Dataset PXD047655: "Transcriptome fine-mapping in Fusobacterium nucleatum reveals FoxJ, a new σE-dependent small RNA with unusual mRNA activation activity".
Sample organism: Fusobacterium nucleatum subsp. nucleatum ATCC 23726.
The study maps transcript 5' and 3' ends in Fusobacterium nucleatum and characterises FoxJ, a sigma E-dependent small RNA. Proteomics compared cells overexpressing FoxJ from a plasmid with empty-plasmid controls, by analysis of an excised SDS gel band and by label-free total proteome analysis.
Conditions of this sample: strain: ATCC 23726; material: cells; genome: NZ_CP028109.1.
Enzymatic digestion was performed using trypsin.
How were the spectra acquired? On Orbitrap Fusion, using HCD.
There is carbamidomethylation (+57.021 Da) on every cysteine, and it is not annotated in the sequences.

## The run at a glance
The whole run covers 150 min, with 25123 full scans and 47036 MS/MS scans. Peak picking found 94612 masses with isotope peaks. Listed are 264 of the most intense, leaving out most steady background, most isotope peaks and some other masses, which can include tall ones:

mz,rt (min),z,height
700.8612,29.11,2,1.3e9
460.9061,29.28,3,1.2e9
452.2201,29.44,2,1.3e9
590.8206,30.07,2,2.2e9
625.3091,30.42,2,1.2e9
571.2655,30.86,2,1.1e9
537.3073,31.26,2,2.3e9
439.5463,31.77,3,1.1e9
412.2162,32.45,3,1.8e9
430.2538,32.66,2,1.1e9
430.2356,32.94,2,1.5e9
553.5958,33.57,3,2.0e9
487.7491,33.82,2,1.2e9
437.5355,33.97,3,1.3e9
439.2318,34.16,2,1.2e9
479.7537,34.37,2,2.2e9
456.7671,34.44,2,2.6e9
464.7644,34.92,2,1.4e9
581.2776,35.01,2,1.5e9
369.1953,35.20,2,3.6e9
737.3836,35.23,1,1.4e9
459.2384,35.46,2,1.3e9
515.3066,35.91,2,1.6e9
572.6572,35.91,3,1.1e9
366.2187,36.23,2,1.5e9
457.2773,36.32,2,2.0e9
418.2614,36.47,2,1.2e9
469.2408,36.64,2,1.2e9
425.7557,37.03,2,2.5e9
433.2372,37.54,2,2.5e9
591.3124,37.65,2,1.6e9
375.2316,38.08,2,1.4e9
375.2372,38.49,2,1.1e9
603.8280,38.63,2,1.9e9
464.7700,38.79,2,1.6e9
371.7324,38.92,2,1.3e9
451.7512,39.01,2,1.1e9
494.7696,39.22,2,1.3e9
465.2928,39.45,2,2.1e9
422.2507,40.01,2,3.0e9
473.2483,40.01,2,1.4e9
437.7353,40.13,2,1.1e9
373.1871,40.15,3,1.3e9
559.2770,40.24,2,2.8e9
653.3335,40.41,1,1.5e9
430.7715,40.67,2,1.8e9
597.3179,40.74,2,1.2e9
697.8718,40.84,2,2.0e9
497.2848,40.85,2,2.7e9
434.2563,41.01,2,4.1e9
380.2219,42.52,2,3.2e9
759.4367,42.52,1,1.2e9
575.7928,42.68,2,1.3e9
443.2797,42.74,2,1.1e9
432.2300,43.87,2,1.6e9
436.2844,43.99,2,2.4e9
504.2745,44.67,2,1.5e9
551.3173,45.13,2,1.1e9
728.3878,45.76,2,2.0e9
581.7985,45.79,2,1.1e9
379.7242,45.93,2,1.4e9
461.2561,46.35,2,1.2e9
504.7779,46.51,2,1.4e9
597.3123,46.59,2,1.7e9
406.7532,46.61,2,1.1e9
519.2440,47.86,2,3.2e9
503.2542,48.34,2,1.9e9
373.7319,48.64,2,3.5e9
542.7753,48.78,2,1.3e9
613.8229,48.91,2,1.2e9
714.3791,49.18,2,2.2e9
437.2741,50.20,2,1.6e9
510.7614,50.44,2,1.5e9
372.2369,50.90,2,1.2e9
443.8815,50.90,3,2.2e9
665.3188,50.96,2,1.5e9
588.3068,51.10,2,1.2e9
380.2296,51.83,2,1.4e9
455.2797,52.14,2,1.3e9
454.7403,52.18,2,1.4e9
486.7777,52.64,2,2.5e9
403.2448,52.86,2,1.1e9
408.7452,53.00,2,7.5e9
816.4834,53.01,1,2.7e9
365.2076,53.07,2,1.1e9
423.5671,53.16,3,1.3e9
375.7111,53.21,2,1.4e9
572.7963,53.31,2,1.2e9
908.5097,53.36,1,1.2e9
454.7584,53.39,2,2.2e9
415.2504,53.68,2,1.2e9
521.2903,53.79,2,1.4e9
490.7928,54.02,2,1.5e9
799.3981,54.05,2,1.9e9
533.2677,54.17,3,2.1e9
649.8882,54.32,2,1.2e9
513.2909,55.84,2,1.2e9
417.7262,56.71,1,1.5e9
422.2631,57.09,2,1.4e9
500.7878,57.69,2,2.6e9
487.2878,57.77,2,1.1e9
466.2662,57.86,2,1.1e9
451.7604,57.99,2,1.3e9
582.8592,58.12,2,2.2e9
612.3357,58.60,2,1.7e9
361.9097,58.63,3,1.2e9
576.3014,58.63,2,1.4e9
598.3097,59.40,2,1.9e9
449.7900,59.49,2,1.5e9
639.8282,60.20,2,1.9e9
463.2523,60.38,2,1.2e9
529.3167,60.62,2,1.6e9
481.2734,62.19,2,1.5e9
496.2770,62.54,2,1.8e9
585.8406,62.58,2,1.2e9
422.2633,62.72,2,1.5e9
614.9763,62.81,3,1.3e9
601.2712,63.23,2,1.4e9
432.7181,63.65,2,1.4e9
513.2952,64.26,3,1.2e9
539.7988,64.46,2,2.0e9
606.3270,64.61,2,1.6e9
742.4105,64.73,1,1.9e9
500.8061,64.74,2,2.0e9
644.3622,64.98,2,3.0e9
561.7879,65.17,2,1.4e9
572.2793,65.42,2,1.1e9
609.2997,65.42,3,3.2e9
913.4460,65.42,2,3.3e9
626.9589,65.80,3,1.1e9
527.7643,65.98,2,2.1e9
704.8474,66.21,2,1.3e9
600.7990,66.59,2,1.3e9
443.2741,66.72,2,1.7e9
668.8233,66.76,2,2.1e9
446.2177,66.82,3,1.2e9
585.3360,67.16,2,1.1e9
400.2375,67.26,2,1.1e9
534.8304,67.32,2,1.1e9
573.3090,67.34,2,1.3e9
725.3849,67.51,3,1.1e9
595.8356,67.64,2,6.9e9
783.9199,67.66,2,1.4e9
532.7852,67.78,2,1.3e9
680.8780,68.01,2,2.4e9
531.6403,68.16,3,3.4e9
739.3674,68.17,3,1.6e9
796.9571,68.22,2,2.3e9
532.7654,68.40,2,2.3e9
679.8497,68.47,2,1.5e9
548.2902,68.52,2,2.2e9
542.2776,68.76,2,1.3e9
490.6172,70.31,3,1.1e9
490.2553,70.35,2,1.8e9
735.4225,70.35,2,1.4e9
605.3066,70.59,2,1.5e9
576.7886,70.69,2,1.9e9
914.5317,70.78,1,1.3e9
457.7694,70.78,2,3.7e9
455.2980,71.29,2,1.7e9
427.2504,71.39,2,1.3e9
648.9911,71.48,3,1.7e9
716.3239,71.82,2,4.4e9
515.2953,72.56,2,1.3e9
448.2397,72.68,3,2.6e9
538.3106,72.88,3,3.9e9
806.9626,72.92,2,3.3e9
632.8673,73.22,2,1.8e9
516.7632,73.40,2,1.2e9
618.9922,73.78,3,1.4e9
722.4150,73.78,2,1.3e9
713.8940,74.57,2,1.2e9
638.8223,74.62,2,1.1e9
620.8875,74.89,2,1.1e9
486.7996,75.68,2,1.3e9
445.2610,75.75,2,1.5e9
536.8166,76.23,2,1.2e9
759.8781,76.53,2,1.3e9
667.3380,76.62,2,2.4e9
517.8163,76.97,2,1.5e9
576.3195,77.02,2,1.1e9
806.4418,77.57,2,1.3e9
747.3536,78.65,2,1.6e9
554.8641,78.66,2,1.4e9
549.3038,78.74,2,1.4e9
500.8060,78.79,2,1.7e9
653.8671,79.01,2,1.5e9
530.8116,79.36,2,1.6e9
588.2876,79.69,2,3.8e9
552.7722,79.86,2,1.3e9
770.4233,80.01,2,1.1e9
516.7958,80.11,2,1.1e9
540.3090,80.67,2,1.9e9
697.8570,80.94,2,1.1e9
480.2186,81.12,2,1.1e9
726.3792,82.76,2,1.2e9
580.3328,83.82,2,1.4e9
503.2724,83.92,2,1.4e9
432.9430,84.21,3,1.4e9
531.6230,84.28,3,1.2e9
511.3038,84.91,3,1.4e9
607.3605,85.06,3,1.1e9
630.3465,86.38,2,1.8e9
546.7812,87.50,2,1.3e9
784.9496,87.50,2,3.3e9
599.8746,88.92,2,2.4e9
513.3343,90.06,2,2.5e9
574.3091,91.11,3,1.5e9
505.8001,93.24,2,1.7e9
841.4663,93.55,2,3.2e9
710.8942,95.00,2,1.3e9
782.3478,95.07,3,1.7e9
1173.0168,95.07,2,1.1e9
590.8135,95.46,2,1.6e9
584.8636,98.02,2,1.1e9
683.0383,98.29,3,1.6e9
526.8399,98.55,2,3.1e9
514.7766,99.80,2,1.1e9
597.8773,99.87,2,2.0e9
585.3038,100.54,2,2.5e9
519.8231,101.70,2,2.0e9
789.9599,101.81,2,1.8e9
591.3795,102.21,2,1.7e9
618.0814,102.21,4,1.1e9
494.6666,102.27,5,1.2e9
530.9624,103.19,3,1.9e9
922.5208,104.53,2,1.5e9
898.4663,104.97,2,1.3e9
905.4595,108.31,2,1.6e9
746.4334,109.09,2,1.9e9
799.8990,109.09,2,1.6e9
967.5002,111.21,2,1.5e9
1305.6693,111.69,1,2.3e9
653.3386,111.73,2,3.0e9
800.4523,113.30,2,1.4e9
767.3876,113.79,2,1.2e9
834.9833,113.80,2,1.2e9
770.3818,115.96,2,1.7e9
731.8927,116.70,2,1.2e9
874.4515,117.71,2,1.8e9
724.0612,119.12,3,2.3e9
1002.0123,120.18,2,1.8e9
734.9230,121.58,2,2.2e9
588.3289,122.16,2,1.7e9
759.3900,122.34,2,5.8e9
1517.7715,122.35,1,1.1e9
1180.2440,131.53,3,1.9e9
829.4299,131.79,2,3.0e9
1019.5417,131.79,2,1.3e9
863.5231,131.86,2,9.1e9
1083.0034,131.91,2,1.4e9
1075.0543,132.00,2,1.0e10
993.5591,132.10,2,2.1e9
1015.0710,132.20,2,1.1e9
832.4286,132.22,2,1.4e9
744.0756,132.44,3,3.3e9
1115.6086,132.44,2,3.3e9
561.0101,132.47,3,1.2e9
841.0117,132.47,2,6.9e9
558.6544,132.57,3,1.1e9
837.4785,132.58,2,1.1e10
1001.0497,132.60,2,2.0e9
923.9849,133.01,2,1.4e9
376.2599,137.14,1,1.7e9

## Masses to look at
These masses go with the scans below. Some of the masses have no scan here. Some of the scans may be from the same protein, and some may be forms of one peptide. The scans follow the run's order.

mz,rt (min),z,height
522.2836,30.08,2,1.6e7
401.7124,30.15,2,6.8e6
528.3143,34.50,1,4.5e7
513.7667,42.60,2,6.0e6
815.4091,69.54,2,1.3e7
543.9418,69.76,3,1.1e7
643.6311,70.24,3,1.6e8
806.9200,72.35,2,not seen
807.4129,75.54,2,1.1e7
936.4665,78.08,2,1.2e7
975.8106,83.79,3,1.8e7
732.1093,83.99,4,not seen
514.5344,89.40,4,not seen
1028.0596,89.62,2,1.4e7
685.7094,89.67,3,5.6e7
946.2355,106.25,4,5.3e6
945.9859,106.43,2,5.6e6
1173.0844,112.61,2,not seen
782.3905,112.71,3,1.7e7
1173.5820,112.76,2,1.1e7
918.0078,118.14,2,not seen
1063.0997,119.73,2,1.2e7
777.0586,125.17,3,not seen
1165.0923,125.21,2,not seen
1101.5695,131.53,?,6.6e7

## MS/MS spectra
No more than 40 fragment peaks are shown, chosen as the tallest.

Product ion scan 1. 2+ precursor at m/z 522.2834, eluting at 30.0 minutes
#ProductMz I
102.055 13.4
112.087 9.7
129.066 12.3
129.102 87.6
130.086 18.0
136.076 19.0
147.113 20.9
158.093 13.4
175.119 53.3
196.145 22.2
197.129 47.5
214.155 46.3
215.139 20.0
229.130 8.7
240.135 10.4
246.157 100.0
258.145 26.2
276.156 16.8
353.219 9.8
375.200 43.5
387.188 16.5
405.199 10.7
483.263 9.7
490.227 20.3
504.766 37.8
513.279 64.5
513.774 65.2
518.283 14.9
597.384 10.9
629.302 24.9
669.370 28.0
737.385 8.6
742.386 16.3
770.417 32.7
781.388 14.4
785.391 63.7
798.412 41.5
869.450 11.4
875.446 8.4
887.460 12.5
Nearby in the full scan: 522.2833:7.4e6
Proposed sequence: QIGVRDEAR (0.99)
From: PSP1 C-terminal domain protein (yaaT, D5REE9)
Fragment assignments:
m/z 102.06: imm E
m/z 112.09: imm R-17
m/z 158.09: y1-17
m/z 175.12: y1
m/z 214.16: a2
m/z 229.13: y2-17
m/z 246.16: y2
m/z 375.20: y3
m/z 490.23: y4
m/z 513.28: precursor-18^2
m/z 513.77: precursor-17^2
m/z 629.30: y5-17
m/z 669.37: b6
m/z 770.42: a7
m/z 781.39: b7-17
m/z 785.39: y7-17
m/z 798.41: b7
m/z 869.45: b8

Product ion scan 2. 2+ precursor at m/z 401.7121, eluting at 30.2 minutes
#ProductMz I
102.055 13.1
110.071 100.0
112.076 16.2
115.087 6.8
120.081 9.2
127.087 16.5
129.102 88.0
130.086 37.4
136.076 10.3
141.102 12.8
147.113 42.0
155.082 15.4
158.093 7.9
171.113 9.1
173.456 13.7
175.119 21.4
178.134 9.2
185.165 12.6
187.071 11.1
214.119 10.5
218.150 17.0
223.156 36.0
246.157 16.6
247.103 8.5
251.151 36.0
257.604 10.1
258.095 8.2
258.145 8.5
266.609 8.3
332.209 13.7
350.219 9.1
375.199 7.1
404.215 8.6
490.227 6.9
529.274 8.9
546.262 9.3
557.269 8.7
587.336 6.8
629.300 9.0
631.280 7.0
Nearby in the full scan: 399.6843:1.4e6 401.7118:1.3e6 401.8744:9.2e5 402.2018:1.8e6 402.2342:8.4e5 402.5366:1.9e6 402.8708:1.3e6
Relative to scan 1, the neutral mass is about 241.14 Da lighter. Shared peaks include scan 1's y1, y2, y3 and y4. Moved by the same mass: that scan's b7 to 557.27 (b5 here).
Proposed sequence: GVRDEAR (0.70); alternatively anything else (0.30)
From: PSP1 C-terminal domain protein (yaaT, D5REE9), if the peptide is right
Fragment assignments:
m/z 102.06: imm E
m/z 129.10: a2
m/z 158.09: y1-17
m/z 175.12: y1
m/z 246.16: y2
m/z 375.20: y3
m/z 490.23: y4
m/z 529.27: a5
m/z 557.27: b5
m/z 629.30: y5-17

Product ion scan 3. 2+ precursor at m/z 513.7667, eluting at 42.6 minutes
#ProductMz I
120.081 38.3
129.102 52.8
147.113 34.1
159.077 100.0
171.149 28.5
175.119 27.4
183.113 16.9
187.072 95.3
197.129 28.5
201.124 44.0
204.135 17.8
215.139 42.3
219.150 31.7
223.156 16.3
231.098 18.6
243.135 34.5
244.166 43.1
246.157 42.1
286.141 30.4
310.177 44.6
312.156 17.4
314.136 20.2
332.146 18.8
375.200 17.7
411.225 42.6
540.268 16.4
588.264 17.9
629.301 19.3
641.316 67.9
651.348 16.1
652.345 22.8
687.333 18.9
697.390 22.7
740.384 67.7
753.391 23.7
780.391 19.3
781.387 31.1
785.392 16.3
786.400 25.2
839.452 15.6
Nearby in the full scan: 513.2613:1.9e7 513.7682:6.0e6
Proposed sequence: DAVVTETYK isolated at M+1 (0.90)
From: Large ribosomal subunit protein bL35 (rpmI, Q8RGH1)
Fragment assignments:
m/z 129.10: y1-18
m/z 147.11: y1
m/z 159.08: a2
m/z 183.11: int VT-18
m/z 187.07: b2
m/z 201.12: int VT
m/z 231.10: int TE
m/z 286.14: b3
m/z 310.18: y2
m/z 312.16: y5-18^2
m/z 314.14: int TET-18
m/z 332.15: int TET
m/z 411.23: y3
m/z 540.27: y4
m/z 641.32: y5
m/z 740.38: y6
m/z 839.45: y7

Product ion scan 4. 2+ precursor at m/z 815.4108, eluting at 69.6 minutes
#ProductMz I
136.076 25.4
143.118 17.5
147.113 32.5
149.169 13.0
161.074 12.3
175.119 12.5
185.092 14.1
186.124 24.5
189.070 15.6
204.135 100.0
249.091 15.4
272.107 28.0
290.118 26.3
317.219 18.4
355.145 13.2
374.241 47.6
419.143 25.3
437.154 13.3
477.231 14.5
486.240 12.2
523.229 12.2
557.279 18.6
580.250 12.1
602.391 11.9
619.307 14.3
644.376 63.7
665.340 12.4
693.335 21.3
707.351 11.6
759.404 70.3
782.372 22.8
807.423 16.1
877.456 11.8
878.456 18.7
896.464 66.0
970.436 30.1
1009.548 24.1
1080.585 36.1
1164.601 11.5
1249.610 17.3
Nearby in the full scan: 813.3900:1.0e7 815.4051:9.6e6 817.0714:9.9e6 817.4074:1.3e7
Proposed sequence: GMTM(+15.99)IALHN(+0.98)GGGVGIGK (0.99)
From: Urocanate hydratase (hutU, D5RDU2)
Fragment assignments:
m/z 147.11: y1
m/z 161.07: a2
m/z 186.12: y2-18
m/z 189.07: b2
m/z 204.14: y2
m/z 249.09: int TM(+15.99)
m/z 272.11: b3-18
m/z 290.12: b3
m/z 317.22: y3
m/z 374.24: y4
m/z 419.14: b4-18
m/z 437.15: b4
m/z 486.24: b5-64
m/z 557.28: b6-64
m/z 644.38: y8
m/z 759.40: y9
m/z 807.42: b8-64
m/z 896.46: y10
m/z 1009.55: y11
m/z 1080.59: y12
m/z 1249.61: b14-64

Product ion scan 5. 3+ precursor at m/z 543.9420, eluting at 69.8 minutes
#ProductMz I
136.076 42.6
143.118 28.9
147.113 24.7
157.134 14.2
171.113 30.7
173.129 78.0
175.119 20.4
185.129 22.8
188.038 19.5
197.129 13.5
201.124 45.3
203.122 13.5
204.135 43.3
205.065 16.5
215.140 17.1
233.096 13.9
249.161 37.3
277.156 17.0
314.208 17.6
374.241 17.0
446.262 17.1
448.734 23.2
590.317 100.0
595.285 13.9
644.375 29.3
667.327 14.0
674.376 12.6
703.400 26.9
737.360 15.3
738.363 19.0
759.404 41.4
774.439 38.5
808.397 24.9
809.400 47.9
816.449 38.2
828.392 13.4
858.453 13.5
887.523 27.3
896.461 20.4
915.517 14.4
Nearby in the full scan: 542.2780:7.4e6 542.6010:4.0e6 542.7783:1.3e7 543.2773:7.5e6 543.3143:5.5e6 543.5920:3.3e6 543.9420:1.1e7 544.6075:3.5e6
Same neutral mass as scan 4, at another charge and at about the same time. A modification may sit on another residue here, which would move the fragments between the two sites. The peaks in common include that scan's y1, y2, y4, y8, y9 and y10.
Proposed sequence: GM(+15.99)TMIALHN(+0.98)GGGVGIGK (0.85); alternatively anything else (0.15)
From: Urocanate hydratase (hutU, D5RDU2)
Fragment assignments:
m/z 147.11: y1
m/z 204.14: y2
m/z 205.07: b2
m/z 374.24: y4
m/z 448.73: y10^2
m/z 644.38: y8
m/z 759.40: y9
m/z 896.46: y10

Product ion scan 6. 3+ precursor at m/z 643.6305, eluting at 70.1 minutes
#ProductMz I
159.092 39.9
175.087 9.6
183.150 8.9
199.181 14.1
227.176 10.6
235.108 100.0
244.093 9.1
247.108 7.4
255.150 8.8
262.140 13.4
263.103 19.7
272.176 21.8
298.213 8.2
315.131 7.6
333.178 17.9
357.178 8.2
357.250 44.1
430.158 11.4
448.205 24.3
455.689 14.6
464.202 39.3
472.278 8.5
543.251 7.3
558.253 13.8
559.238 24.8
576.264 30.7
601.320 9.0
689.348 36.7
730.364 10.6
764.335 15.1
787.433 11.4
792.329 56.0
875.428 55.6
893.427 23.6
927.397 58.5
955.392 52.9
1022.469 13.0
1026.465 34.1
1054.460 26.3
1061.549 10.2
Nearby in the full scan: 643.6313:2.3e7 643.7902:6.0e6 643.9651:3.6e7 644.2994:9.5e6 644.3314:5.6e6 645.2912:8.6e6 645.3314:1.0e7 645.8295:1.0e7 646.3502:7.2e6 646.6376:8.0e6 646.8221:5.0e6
Proposed sequence: YQDRDNYVWIQDADK (0.99)
From: Urocanate hydratase (hutU, D5RDU2)
Fragment assignments:
m/z 159.09: imm W
m/z 244.09: int QD
m/z 262.14: y2
m/z 315.13: int QDA
m/z 333.18: y3
m/z 357.18: int IQD
m/z 430.16: int QDAD
m/z 448.21: y4
m/z 558.25: y5-18
m/z 559.24: y5-17
m/z 576.26: y5
m/z 689.35: y6
m/z 764.34: a6
m/z 792.33: b6
m/z 875.43: y7
m/z 927.40: a7
m/z 955.39: b7
m/z 1026.47: a8
m/z 1054.46: b8

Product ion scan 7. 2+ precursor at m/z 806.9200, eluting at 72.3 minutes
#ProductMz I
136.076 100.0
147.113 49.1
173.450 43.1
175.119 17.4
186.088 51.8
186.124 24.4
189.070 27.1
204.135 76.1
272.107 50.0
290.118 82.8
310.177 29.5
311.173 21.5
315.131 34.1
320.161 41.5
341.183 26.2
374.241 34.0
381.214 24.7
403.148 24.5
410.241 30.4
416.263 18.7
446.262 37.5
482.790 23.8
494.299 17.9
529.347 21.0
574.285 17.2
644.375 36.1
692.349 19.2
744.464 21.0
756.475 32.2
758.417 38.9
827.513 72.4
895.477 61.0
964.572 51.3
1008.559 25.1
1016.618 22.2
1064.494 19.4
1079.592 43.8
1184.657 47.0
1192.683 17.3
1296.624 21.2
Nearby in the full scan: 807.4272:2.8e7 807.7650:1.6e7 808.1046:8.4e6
Against scan 5, the neutral mass is about 16.98 Da lighter. Recurring here: scan 5's y1, y2, y4 and y8.
Proposed sequence: GMTMIALHNGGGVGIGK (0.99)
From: Urocanate hydratase (hutU, D5RDU2)
Fragment assignments:
m/z 147.11: y1
m/z 186.12: y2-18
m/z 189.07: b2
m/z 204.14: y2
m/z 272.11: b3-18
m/z 290.12: b3
m/z 374.24: y4
m/z 403.15: b4-18
m/z 644.38: y8
m/z 758.42: y9
m/z 895.48: y10
m/z 1008.56: y11
m/z 1079.59: y12
m/z 1192.68: y13
m/z 1296.62: b14
Further peaks fit a co-eluting peptide: KTETNPETYPDKPVNVIIAYK (3+), giving y2 310.18, y3 381.21, y4 494.30, b5 574.29, y9 1016.62, b9 1064.49

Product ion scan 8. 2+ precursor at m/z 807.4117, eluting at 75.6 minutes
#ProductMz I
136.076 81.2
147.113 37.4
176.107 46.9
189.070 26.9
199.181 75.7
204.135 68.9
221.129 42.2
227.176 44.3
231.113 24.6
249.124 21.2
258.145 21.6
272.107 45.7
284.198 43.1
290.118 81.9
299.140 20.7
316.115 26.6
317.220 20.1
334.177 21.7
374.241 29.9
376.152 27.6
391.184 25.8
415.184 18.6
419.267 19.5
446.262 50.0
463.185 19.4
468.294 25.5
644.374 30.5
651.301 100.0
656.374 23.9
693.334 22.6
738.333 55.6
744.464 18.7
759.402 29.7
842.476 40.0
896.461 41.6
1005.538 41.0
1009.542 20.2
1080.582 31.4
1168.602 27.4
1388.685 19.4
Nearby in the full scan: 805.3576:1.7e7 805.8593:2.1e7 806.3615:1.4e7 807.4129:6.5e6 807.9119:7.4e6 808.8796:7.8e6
Compared with scan 7, the neutral mass is about 0.98 Da heavier. Recurring here: scan 7's b2, b3, y1, y2, y4 and y8. Moved by the same mass: that scan's y9 to 759.40, y10 to 896.46, y11 to 1009.54, y12 to 1080.58.
Proposed sequence: GMTMIALHN(+0.98)GGGVGIGK (0.99)
From: Urocanate hydratase (hutU, D5RDU2)
Fragment assignments:
m/z 147.11: y1
m/z 189.07: b2
m/z 204.14: y2
m/z 272.11: b3-18
m/z 290.12: b3
m/z 317.22: y3
m/z 374.24: y4
m/z 644.37: y8
m/z 759.40: y9
m/z 896.46: y10
m/z 1009.54: y11
m/z 1080.58: y12

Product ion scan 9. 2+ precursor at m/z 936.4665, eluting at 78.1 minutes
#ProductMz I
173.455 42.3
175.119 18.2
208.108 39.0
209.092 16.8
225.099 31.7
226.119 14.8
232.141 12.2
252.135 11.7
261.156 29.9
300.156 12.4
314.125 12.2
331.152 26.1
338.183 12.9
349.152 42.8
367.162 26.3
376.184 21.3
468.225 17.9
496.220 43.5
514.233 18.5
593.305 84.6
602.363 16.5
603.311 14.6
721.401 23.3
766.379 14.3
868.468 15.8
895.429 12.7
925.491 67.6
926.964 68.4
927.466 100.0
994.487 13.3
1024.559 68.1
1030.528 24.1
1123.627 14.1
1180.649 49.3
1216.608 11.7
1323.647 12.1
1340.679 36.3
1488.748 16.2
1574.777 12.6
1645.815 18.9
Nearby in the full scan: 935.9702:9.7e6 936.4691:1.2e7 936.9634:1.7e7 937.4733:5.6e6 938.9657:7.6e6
Proposed sequence: NPHSIETVVEYNLDNK (0.90)
From: Urocanate hydratase (hutU, D5RDU2)
Fragment assignments:
m/z 261.16: y2
m/z 331.15: b3-18
m/z 338.18: int HSI
m/z 376.18: y3
m/z 603.31: y5
m/z 766.38: y6
m/z 927.47: precursor-18^2
m/z 994.49: y8
m/z 1323.65: y11
Further peaks fit a co-eluting peptide: QPASFCGVVGFKPTYGR (2+), giving y1 175.12, b2 226.12, y2 232.14, y5 593.31, y6 721.40, y7 868.47, y8 925.49, y9 1024.56, y10 1123.63, y11 1180.65, y12 1340.68, y14 1574.78, y15 1645.82

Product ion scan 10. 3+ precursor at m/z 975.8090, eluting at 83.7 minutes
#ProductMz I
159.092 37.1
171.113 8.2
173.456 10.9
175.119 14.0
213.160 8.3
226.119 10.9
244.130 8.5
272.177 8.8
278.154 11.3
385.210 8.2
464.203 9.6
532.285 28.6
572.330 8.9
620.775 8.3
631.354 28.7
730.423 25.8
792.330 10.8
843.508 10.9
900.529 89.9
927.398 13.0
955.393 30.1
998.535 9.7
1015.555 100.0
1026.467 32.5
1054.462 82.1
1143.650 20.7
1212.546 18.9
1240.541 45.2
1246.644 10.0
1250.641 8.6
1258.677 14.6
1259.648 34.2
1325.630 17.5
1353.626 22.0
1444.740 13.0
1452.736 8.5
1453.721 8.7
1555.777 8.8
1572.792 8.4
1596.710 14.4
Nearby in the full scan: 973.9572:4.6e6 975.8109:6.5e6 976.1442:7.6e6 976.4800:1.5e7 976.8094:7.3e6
Compared with scan 6, this peptide measures about 996.54 Da heavier. Shared peaks include that scan's b6, b7 and b8. Moved by the same mass: that scan's y2 to 1258.68 (y12 here), y4 to 1444.74 (y14 here), y5 to 1572.79 (y15 here).
Proposed sequence: YQDRDNYVWIQDADKN(+0.98)GLVVGTQAR (0.99)
From: Urocanate hydratase (hutU, D5RDU2)
Fragment assignments:
m/z 159.09: imm W
m/z 171.11: int GL
m/z 175.12: y1
m/z 213.16: int LV
m/z 244.13: int DK
m/z 385.21: int N(+0.98)GLV
m/z 532.29: y5
m/z 572.33: y11^2
m/z 620.78: b9^2
m/z 631.35: y6
m/z 730.42: y7
m/z 792.33: b6
m/z 843.51: y8
m/z 900.53: y9
m/z 927.40: a7
m/z 955.39: b7
m/z 998.54: y10-17
m/z 1015.56: y10
m/z 1026.47: a8
m/z 1054.46: b8
m/z 1143.65: y11
m/z 1212.55: a9
m/z 1240.54: b9
m/z 1258.68: y12
m/z 1325.63: a10
m/z 1353.63: b10
m/z 1444.74: y14
m/z 1555.78: y15-17
m/z 1572.79: y15
m/z 1596.71: b12

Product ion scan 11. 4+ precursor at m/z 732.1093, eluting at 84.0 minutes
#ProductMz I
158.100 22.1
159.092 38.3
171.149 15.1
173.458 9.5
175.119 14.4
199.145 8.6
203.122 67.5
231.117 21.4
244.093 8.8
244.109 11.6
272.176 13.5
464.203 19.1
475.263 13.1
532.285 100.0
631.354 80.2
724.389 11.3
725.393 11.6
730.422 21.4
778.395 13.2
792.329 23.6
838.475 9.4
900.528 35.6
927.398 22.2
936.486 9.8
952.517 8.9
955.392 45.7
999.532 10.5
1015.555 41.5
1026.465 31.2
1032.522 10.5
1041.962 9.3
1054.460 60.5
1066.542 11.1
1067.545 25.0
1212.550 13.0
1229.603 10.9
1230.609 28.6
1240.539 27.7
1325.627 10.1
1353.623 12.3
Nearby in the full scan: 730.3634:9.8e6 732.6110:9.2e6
The same neutral mass as scan 10, in a different charge state and at about the same time. The peaks in common include that scan's b9, b10, y1, y5, y6, y7, y9 and y10.
Proposed sequence: YQDRDNYVWIQDADKN(+0.98)GLVVGTQAR (0.98)
From: Urocanate hydratase (hutU, D5RDU2)
Fragment assignments:
m/z 159.09: imm W
m/z 171.15: int VV-28
m/z 175.12: y1
m/z 199.15: int VV
m/z 244.09: int QD
m/z 475.26: y4
m/z 532.29: y5
m/z 631.35: y6
m/z 730.42: y7
m/z 778.40: y15-17^2
m/z 792.33: b6
m/z 900.53: y9
m/z 927.40: a7
m/z 936.49: y17^2
m/z 955.39: b7
m/z 1015.56: y10
m/z 1026.47: a8
m/z 1041.96: b17^2
m/z 1054.46: b8
m/z 1067.55: y19^2
m/z 1212.55: a9
m/z 1240.54: b9
m/z 1325.63: a10
m/z 1353.62: b10

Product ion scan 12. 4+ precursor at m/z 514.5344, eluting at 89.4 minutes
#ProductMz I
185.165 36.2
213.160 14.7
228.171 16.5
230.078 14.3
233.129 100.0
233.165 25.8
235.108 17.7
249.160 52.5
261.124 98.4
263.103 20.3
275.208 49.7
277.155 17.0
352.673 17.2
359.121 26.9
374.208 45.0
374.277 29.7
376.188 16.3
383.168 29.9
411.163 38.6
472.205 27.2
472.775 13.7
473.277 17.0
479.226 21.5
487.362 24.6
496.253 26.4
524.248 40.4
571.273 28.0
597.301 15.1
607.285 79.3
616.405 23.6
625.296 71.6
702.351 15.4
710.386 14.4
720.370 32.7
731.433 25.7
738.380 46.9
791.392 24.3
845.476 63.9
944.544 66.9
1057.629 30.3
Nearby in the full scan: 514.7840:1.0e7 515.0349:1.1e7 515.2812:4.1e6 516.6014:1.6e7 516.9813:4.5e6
Proposed sequence: GTDHITLPYIVNDELVKK (0.99)
From: Urocanate hydratase (hutU, D5RDU2)
Fragment assignments:
m/z 185.17: int IV-28
m/z 213.16: int IV
m/z 228.17: int VK
m/z 230.08: int ND
m/z 233.13: int PY-28
m/z 249.16: int YI-28
m/z 261.12: int PY
m/z 275.21: y2
m/z 277.16: int YI
m/z 359.12: int NDE
m/z 374.21: int LPY
m/z 374.28: y3
m/z 383.17: a4
m/z 411.16: b4
m/z 472.21: int NDEL
m/z 472.78: y8^2
m/z 473.28: int PYIV
m/z 487.36: y4
m/z 496.25: a5
m/z 524.25: b5
m/z 597.30: a6
m/z 607.29: b6-18
m/z 616.41: y5
m/z 625.30: b6
m/z 702.35: int PYIVND
m/z 710.39: a7
m/z 720.37: b13^2
m/z 731.43: y6
m/z 738.38: b7
m/z 845.48: y7
m/z 944.54: y8
m/z 1057.63: y9

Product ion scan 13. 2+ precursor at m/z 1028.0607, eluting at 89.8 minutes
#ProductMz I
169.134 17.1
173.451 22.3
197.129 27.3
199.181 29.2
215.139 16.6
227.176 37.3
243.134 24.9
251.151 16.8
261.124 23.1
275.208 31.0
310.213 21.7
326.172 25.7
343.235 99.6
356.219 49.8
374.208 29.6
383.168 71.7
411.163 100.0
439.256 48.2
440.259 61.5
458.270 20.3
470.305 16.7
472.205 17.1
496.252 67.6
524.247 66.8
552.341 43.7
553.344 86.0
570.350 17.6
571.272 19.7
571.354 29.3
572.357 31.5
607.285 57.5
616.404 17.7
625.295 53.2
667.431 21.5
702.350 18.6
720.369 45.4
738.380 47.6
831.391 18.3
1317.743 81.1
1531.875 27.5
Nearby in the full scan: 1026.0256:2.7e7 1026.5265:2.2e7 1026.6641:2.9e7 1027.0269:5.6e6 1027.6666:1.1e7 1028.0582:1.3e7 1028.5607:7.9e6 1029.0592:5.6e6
Same neutral mass as scan 12, in a different charge state and at about the same time. The peaks in common include that scan's b4, b5, b6, b7, b13^2, y2 and y5.
Proposed sequence: GTDHITLPYIVNDELVKK (0.90)
From: Urocanate hydratase (hutU, D5RDU2)
Fragment assignments:
m/z 275.21: y2
m/z 374.21: int LPY
m/z 383.17: a4
m/z 411.16: b4
m/z 472.21: int NDEL
m/z 496.25: a5
m/z 524.25: b5
m/z 607.29: b6-18
m/z 616.40: y5
m/z 625.30: b6
m/z 702.35: int PYIVND
m/z 720.37: b13^2
m/z 738.38: b7
m/z 1317.74: y11
m/z 1531.88: y13

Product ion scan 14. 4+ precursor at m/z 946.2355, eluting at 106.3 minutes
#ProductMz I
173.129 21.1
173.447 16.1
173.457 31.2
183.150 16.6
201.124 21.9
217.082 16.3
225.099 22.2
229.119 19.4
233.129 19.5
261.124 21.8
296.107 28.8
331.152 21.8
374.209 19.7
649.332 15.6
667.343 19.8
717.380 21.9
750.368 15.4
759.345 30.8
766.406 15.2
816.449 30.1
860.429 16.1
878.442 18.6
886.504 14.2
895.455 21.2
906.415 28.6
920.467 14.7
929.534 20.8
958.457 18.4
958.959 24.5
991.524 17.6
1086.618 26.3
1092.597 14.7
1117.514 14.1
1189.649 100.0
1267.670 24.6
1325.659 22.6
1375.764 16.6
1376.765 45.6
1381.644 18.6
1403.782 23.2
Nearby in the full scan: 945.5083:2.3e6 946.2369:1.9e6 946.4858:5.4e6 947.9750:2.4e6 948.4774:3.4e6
Proposed sequence: NPHSIETVVEYNLDNKGTDHITLPYIVNDELVK isolated at M+2 (0.50); alternatively anything else (0.50)
From: Urocanate hydratase (hutU, D5RDU2), if the peptide is right
Fragment assignments:
m/z 331.15: b3-18
m/z 374.21: int LPY
m/z 717.38: y6
m/z 816.45: y7
m/z 860.43: b8-18
m/z 878.44: b8
m/z 929.53: y8
m/z 1092.60: y9
m/z 1189.65: y10
m/z 1403.78: y12

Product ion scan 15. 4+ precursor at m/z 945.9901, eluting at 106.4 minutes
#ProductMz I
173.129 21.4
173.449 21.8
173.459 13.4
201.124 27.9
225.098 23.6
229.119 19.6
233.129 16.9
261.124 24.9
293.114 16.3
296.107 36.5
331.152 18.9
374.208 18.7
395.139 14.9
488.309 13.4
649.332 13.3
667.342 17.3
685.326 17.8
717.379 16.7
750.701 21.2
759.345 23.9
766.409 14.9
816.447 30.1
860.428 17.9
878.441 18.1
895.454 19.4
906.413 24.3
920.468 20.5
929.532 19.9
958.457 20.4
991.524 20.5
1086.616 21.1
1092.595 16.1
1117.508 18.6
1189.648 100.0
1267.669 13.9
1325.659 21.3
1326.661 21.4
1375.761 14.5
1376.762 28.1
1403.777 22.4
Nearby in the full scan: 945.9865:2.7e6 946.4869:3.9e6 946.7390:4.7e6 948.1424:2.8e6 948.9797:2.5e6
Proposed sequence: NPHSIETVVEYNLDNKGTDHITLPYIVNDELVK isolated at M+1 (0.80); alternatively anything else (0.20)
From: Urocanate hydratase (hutU, D5RDU2), if the peptide is right
Fragment assignments:
m/z 331.15: b3-18
m/z 374.21: int LPY
m/z 488.31: y4
m/z 717.38: y6
m/z 816.45: y7
m/z 860.43: b8-18
m/z 878.44: b8
m/z 929.53: y8
m/z 1092.60: y9
m/z 1189.65: y10
m/z 1403.78: y12

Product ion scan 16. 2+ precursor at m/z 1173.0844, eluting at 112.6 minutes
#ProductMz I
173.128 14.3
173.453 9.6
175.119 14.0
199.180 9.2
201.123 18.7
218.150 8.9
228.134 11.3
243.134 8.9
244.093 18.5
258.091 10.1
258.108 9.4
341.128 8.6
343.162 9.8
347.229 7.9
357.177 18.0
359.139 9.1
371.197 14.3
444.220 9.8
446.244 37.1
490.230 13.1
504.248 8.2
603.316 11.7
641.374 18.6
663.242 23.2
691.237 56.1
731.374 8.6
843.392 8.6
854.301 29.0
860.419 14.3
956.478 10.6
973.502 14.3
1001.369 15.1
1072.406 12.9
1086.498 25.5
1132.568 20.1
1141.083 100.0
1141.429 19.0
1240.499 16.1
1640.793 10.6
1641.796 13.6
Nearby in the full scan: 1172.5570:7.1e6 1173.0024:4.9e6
Proposed sequence: RVDEILWQAMPWDVM(+15.99)GGVAR (0.55); alternatively anything else (0.45)
From: Urocanate hydratase (hutU, D5RDU2), if the peptide is right
Fragment assignments:
m/z 175.12: y1
m/z 371.20: b3
m/z 641.37: y7-64
m/z 1086.50: y10-17
m/z 1141.08: precursor-64^2
m/z 1640.79: b13
m/z 1641.80: b13 M+1

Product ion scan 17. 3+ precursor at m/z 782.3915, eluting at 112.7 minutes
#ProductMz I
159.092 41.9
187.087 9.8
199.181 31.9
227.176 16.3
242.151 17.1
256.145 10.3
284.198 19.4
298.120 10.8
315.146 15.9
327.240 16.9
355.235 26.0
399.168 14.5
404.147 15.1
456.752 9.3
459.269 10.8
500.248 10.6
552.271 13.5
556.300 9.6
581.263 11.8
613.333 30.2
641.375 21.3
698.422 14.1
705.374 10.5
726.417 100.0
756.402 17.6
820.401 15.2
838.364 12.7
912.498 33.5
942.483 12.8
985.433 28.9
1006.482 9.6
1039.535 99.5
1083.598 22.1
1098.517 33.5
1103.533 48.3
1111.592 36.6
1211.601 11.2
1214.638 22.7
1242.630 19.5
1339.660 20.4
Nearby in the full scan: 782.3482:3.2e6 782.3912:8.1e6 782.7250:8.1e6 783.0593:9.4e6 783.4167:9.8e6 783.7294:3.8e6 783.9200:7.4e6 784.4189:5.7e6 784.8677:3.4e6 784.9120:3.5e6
Proposed sequence: RVDEILWQAMPWDVM(+15.99)GGVAR (0.99)
From: Urocanate hydratase (hutU, D5RDU2)
Fragment assignments:
m/z 159.09: imm W
m/z 199.18: int IL-28
m/z 227.18: int IL
m/z 315.15: int WQ
m/z 399.17: int PWD
m/z 456.75: b7^2
m/z 459.27: y5
m/z 500.25: b4
m/z 552.27: y10^2
m/z 556.30: b9^2
m/z 613.33: b5
m/z 641.38: y7-64
m/z 698.42: a6
m/z 705.37: y7
m/z 726.42: b6
m/z 756.40: y8-64
m/z 820.40: y8
m/z 912.50: b7
m/z 942.48: y9-64
m/z 1006.48: y9
m/z 1039.54: y10-64
m/z 1083.60: a9
m/z 1103.53: y10
m/z 1111.59: b9
m/z 1214.64: a10
m/z 1242.63: b10

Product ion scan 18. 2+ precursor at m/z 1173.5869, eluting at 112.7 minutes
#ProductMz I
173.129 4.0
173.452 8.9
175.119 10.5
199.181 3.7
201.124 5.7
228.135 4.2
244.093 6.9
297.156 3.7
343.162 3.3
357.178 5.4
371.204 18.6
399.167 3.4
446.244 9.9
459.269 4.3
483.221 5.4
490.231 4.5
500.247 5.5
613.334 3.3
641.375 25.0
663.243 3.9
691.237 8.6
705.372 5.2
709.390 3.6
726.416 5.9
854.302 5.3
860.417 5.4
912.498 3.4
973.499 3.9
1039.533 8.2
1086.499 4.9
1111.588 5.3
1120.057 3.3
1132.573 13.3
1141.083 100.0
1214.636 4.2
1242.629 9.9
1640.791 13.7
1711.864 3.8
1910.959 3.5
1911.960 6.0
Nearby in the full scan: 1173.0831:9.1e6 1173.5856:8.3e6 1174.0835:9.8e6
Proposed sequence: RVDEILWQAMPWDVM(+15.99)GGVAR isolated at M+1 (0.99)
From: Urocanate hydratase (hutU, D5RDU2)
Fragment assignments:
m/z 175.12: y1
m/z 228.14: int GVA
m/z 371.20: b3
m/z 399.17: int PWD
m/z 459.27: y5
m/z 483.22: b4-17
m/z 500.25: b4
m/z 613.33: b5
m/z 641.38: y7-64
m/z 705.37: y7
m/z 709.39: b6-17
m/z 726.42: b6
m/z 912.50: b7
m/z 1039.53: y10-64
m/z 1086.50: y10-17
m/z 1111.59: b9
m/z 1141.08: precursor-64^2
m/z 1214.64: a10
m/z 1242.63: b10
m/z 1640.79: b13
m/z 1910.96: y17-64
m/z 1911.96: y17-64 M+1

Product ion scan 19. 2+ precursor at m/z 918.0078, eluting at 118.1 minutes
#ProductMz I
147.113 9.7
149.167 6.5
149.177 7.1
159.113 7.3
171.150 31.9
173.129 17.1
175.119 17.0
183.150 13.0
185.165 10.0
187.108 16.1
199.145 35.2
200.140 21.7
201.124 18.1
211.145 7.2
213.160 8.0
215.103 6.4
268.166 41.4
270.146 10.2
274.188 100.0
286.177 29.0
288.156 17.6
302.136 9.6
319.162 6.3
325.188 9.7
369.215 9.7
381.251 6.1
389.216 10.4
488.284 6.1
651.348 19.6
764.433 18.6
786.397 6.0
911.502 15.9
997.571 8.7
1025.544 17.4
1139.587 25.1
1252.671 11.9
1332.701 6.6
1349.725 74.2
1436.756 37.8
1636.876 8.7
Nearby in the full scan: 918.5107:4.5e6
Proposed sequence: VVSISPLNNFLYVDVR (0.99)
From: PSP1 C-terminal domain protein (yaaT, D5REE9)
Fragment assignments:
m/z 159.11: int VS-28
m/z 171.15: a2
m/z 173.13: int SI-28
m/z 175.12: y1
m/z 183.15: int PL-28
m/z 187.11: int VS
m/z 199.15: b2
m/z 201.12: int SI
m/z 211.15: int PL
m/z 215.10: int VD
m/z 268.17: b3-18
m/z 270.15: int SIS-18
m/z 274.19: y2
m/z 286.18: b3
m/z 288.16: int SIS
m/z 325.19: int PLN
m/z 381.25: b4-18
m/z 389.22: y3
m/z 488.28: y4
m/z 651.35: y5
m/z 764.43: y6
m/z 911.50: y7
m/z 1025.54: y8
m/z 1139.59: y9
m/z 1252.67: y10
m/z 1332.70: y11-17
m/z 1349.73: y11
m/z 1436.76: y12
m/z 1636.88: y14

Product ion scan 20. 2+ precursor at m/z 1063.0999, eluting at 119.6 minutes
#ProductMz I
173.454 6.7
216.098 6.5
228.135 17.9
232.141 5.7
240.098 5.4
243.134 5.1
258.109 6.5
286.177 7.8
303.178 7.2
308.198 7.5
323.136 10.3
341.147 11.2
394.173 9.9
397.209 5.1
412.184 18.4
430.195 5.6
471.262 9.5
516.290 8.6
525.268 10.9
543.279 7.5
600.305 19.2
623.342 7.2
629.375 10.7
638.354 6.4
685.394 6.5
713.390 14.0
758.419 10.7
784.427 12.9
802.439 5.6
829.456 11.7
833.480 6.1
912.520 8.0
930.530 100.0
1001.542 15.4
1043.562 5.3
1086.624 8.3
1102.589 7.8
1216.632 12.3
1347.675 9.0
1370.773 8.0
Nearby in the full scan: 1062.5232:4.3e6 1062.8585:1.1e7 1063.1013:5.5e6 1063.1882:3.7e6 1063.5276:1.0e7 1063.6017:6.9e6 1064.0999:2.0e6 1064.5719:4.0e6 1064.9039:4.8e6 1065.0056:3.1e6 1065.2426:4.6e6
Proposed sequence: EQTALLVGGGIGVPPLYELAK (0.90)
From: Dihydroorotate dehydrogenase B (NAD(+)), electron transfer subunit (pyrK, P58884)
Fragment assignments:
m/z 240.10: b2-18
m/z 243.13: int EL
m/z 258.11: b2
m/z 286.18: int TAL
m/z 308.20: int PPL
m/z 341.15: b3-18
m/z 412.18: b4-18
m/z 430.20: b4
m/z 471.26: int PPLY
m/z 525.27: b5-18
m/z 543.28: b5
m/z 600.31: int PPLYE
m/z 623.34: y5
m/z 638.35: b6-18
m/z 713.39: int PPLYEL
m/z 833.48: y7
m/z 912.52: y8-18
m/z 930.53: y8
m/z 1086.62: y10
m/z 1370.77: y14
Further peaks fit a co-eluting peptide: INVTGANSTGVYNTGEFLMNTATAEINVAGR (3+), giving b2 228.14, y2 232.14, y3 303.18, y5 516.29, y6 629.38, y7 758.42, y8 829.46, y10 1001.54, y11 1102.59, y12 1216.63, y13 1347.68

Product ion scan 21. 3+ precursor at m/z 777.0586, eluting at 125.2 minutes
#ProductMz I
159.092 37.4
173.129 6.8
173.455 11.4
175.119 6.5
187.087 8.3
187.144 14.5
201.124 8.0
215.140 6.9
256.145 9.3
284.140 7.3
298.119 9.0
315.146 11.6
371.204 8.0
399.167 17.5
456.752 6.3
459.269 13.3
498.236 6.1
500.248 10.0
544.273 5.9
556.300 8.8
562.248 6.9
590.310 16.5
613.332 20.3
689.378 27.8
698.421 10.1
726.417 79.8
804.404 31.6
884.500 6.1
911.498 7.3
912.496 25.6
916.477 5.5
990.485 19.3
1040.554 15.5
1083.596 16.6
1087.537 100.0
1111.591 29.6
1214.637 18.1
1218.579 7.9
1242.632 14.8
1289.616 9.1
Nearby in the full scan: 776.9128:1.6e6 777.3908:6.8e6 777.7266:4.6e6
Against scan 17, this peptide measures about 16.00 Da lighter. Shared peaks include that scan's b5, b6, b7, b7^2, b9, b9^2, b10 and y5. Moved by the same mass, divided by the ion's charge: that scan's y7 to 689.38, y8 to 804.40, y9 to 990.49, y10 to 1087.54, y10^2 to 544.27.
Proposed sequence: RVDEILWQAMPWDVMGGVAR (0.99)
From: Urocanate hydratase (hutU, D5RDU2)
Fragment assignments:
m/z 159.09: imm W
m/z 175.12: y1
m/z 256.15: int PW-28
m/z 284.14: int PW
m/z 315.15: int WQ
m/z 371.20: b3
m/z 399.17: int PWD
m/z 456.75: b7^2
m/z 459.27: y5
m/z 498.24: int PWDV
m/z 500.25: b4
m/z 544.27: y10^2
m/z 556.30: b9^2
m/z 590.31: y6
m/z 613.33: b5
m/z 689.38: y7
m/z 698.42: a6
m/z 726.42: b6
m/z 804.40: y8
m/z 884.50: a7
m/z 912.50: b7
m/z 990.49: y9
m/z 1040.55: b8
m/z 1083.60: a9
m/z 1087.54: y10
m/z 1111.59: b9
m/z 1214.64: a10
m/z 1218.58: y11
m/z 1242.63: b10
m/z 1289.62: y12

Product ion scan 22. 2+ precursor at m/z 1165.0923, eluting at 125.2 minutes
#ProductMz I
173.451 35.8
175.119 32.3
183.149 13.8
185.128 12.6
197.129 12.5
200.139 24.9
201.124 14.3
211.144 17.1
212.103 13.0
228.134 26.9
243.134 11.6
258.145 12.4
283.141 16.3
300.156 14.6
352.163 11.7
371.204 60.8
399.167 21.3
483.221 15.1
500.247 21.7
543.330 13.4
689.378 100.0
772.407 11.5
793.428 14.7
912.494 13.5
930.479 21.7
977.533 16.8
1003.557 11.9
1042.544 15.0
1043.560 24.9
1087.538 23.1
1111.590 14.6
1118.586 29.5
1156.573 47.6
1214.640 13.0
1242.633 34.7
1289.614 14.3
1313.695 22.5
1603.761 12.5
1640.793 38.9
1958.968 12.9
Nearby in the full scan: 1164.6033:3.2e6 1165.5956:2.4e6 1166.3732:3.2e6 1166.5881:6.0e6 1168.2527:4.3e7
Same neutral mass as scan 21, at another charge and at about the same time. Recurring here: that scan's b4, b7, b9, b10, y1, y7, y10 and y12.
Proposed sequence: RVDEILWQAMPWDVMGGVAR (0.90)
From: Urocanate hydratase (hutU, D5RDU2)
Fragment assignments:
m/z 175.12: y1
m/z 228.13: int GVA
m/z 243.13: int EI
m/z 371.20: b3
m/z 399.17: int PWD
m/z 483.22: b4-17
m/z 500.25: b4
m/z 689.38: y7
m/z 912.49: b7
m/z 1087.54: y10
m/z 1111.59: b9
m/z 1156.57: precursor-17^2
m/z 1214.64: a10
m/z 1242.63: b10
m/z 1289.61: y12
m/z 1603.76: y14
m/z 1640.79: b13
m/z 1958.97: y17

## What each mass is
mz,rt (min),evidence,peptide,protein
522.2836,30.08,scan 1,QIGVRDEAR,yaaT
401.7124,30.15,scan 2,GVRDEAR (uncertain),"yaaT, if the peptide is right"
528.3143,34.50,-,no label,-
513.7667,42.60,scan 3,DAVVTETYK isolated at M+1,rpmI
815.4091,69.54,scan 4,GMTM(+15.99)IALHN(+0.98)GGGVGIGK,hutU
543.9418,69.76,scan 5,GM(+15.99)TMIALHN(+0.98)GGGVGIGK,hutU
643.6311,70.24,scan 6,YQDRDNYVWIQDADK,hutU
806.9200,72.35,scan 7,GMTMIALHNGGGVGIGK,hutU
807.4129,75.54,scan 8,GMTMIALHN(+0.98)GGGVGIGK,hutU
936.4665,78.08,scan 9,NPHSIETVVEYNLDNK,hutU
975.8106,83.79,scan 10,YQDRDNYVWIQDADKN(+0.98)GLVVGTQAR,hutU
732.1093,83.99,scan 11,YQDRDNYVWIQDADKN(+0.98)GLVVGTQAR,hutU
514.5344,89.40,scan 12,GTDHITLPYIVNDELVKK,hutU
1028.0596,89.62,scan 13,GTDHITLPYIVNDELVKK,hutU
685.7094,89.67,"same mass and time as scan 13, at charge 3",GTDHITLPYIVNDELVKK,hutU
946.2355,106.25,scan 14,NPHSIETVVEYNLDNKGTDHITLPYIVNDELVK isolated at M+2 (uncertain),"hutU, if the peptide is right"
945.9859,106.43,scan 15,NPHSIETVVEYNLDNKGTDHITLPYIVNDELVK isolated at M+1 (uncertain),"hutU, if the peptide is right"
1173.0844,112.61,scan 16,RVDEILWQAMPWDVM(+15.99)GGVAR (uncertain),"hutU, if the peptide is right"
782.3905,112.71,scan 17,RVDEILWQAMPWDVM(+15.99)GGVAR,hutU
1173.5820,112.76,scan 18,RVDEILWQAMPWDVM(+15.99)GGVAR isolated at M+1,hutU
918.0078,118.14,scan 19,VVSISPLNNFLYVDVR,yaaT
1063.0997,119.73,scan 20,EQTALLVGGGIGVPPLYELAK,pyrK
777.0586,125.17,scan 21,RVDEILWQAMPWDVMGGVAR,hutU
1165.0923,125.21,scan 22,RVDEILWQAMPWDVMGGVAR,hutU
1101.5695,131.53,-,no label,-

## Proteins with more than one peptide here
- Scans 1 and 19: 2 peptides of PSP1 C-terminal domain protein (yaaT, D5REE9). These scans cover residues 168-176 and 258-273 of its 312 residues. Scan 2 may belong here too.
- Scans 4, 5, 6, 7, 8, 9, 10, 11, 12, 13, 17, 18, 21 and 22: 6 peptides of Urocanate hydratase (hutU, D5RDU2). These scans cover residues 484-508, 580-596, 611-630 and 636-669 of its 673 residues. Scans 14, 15 and 16 may belong here too.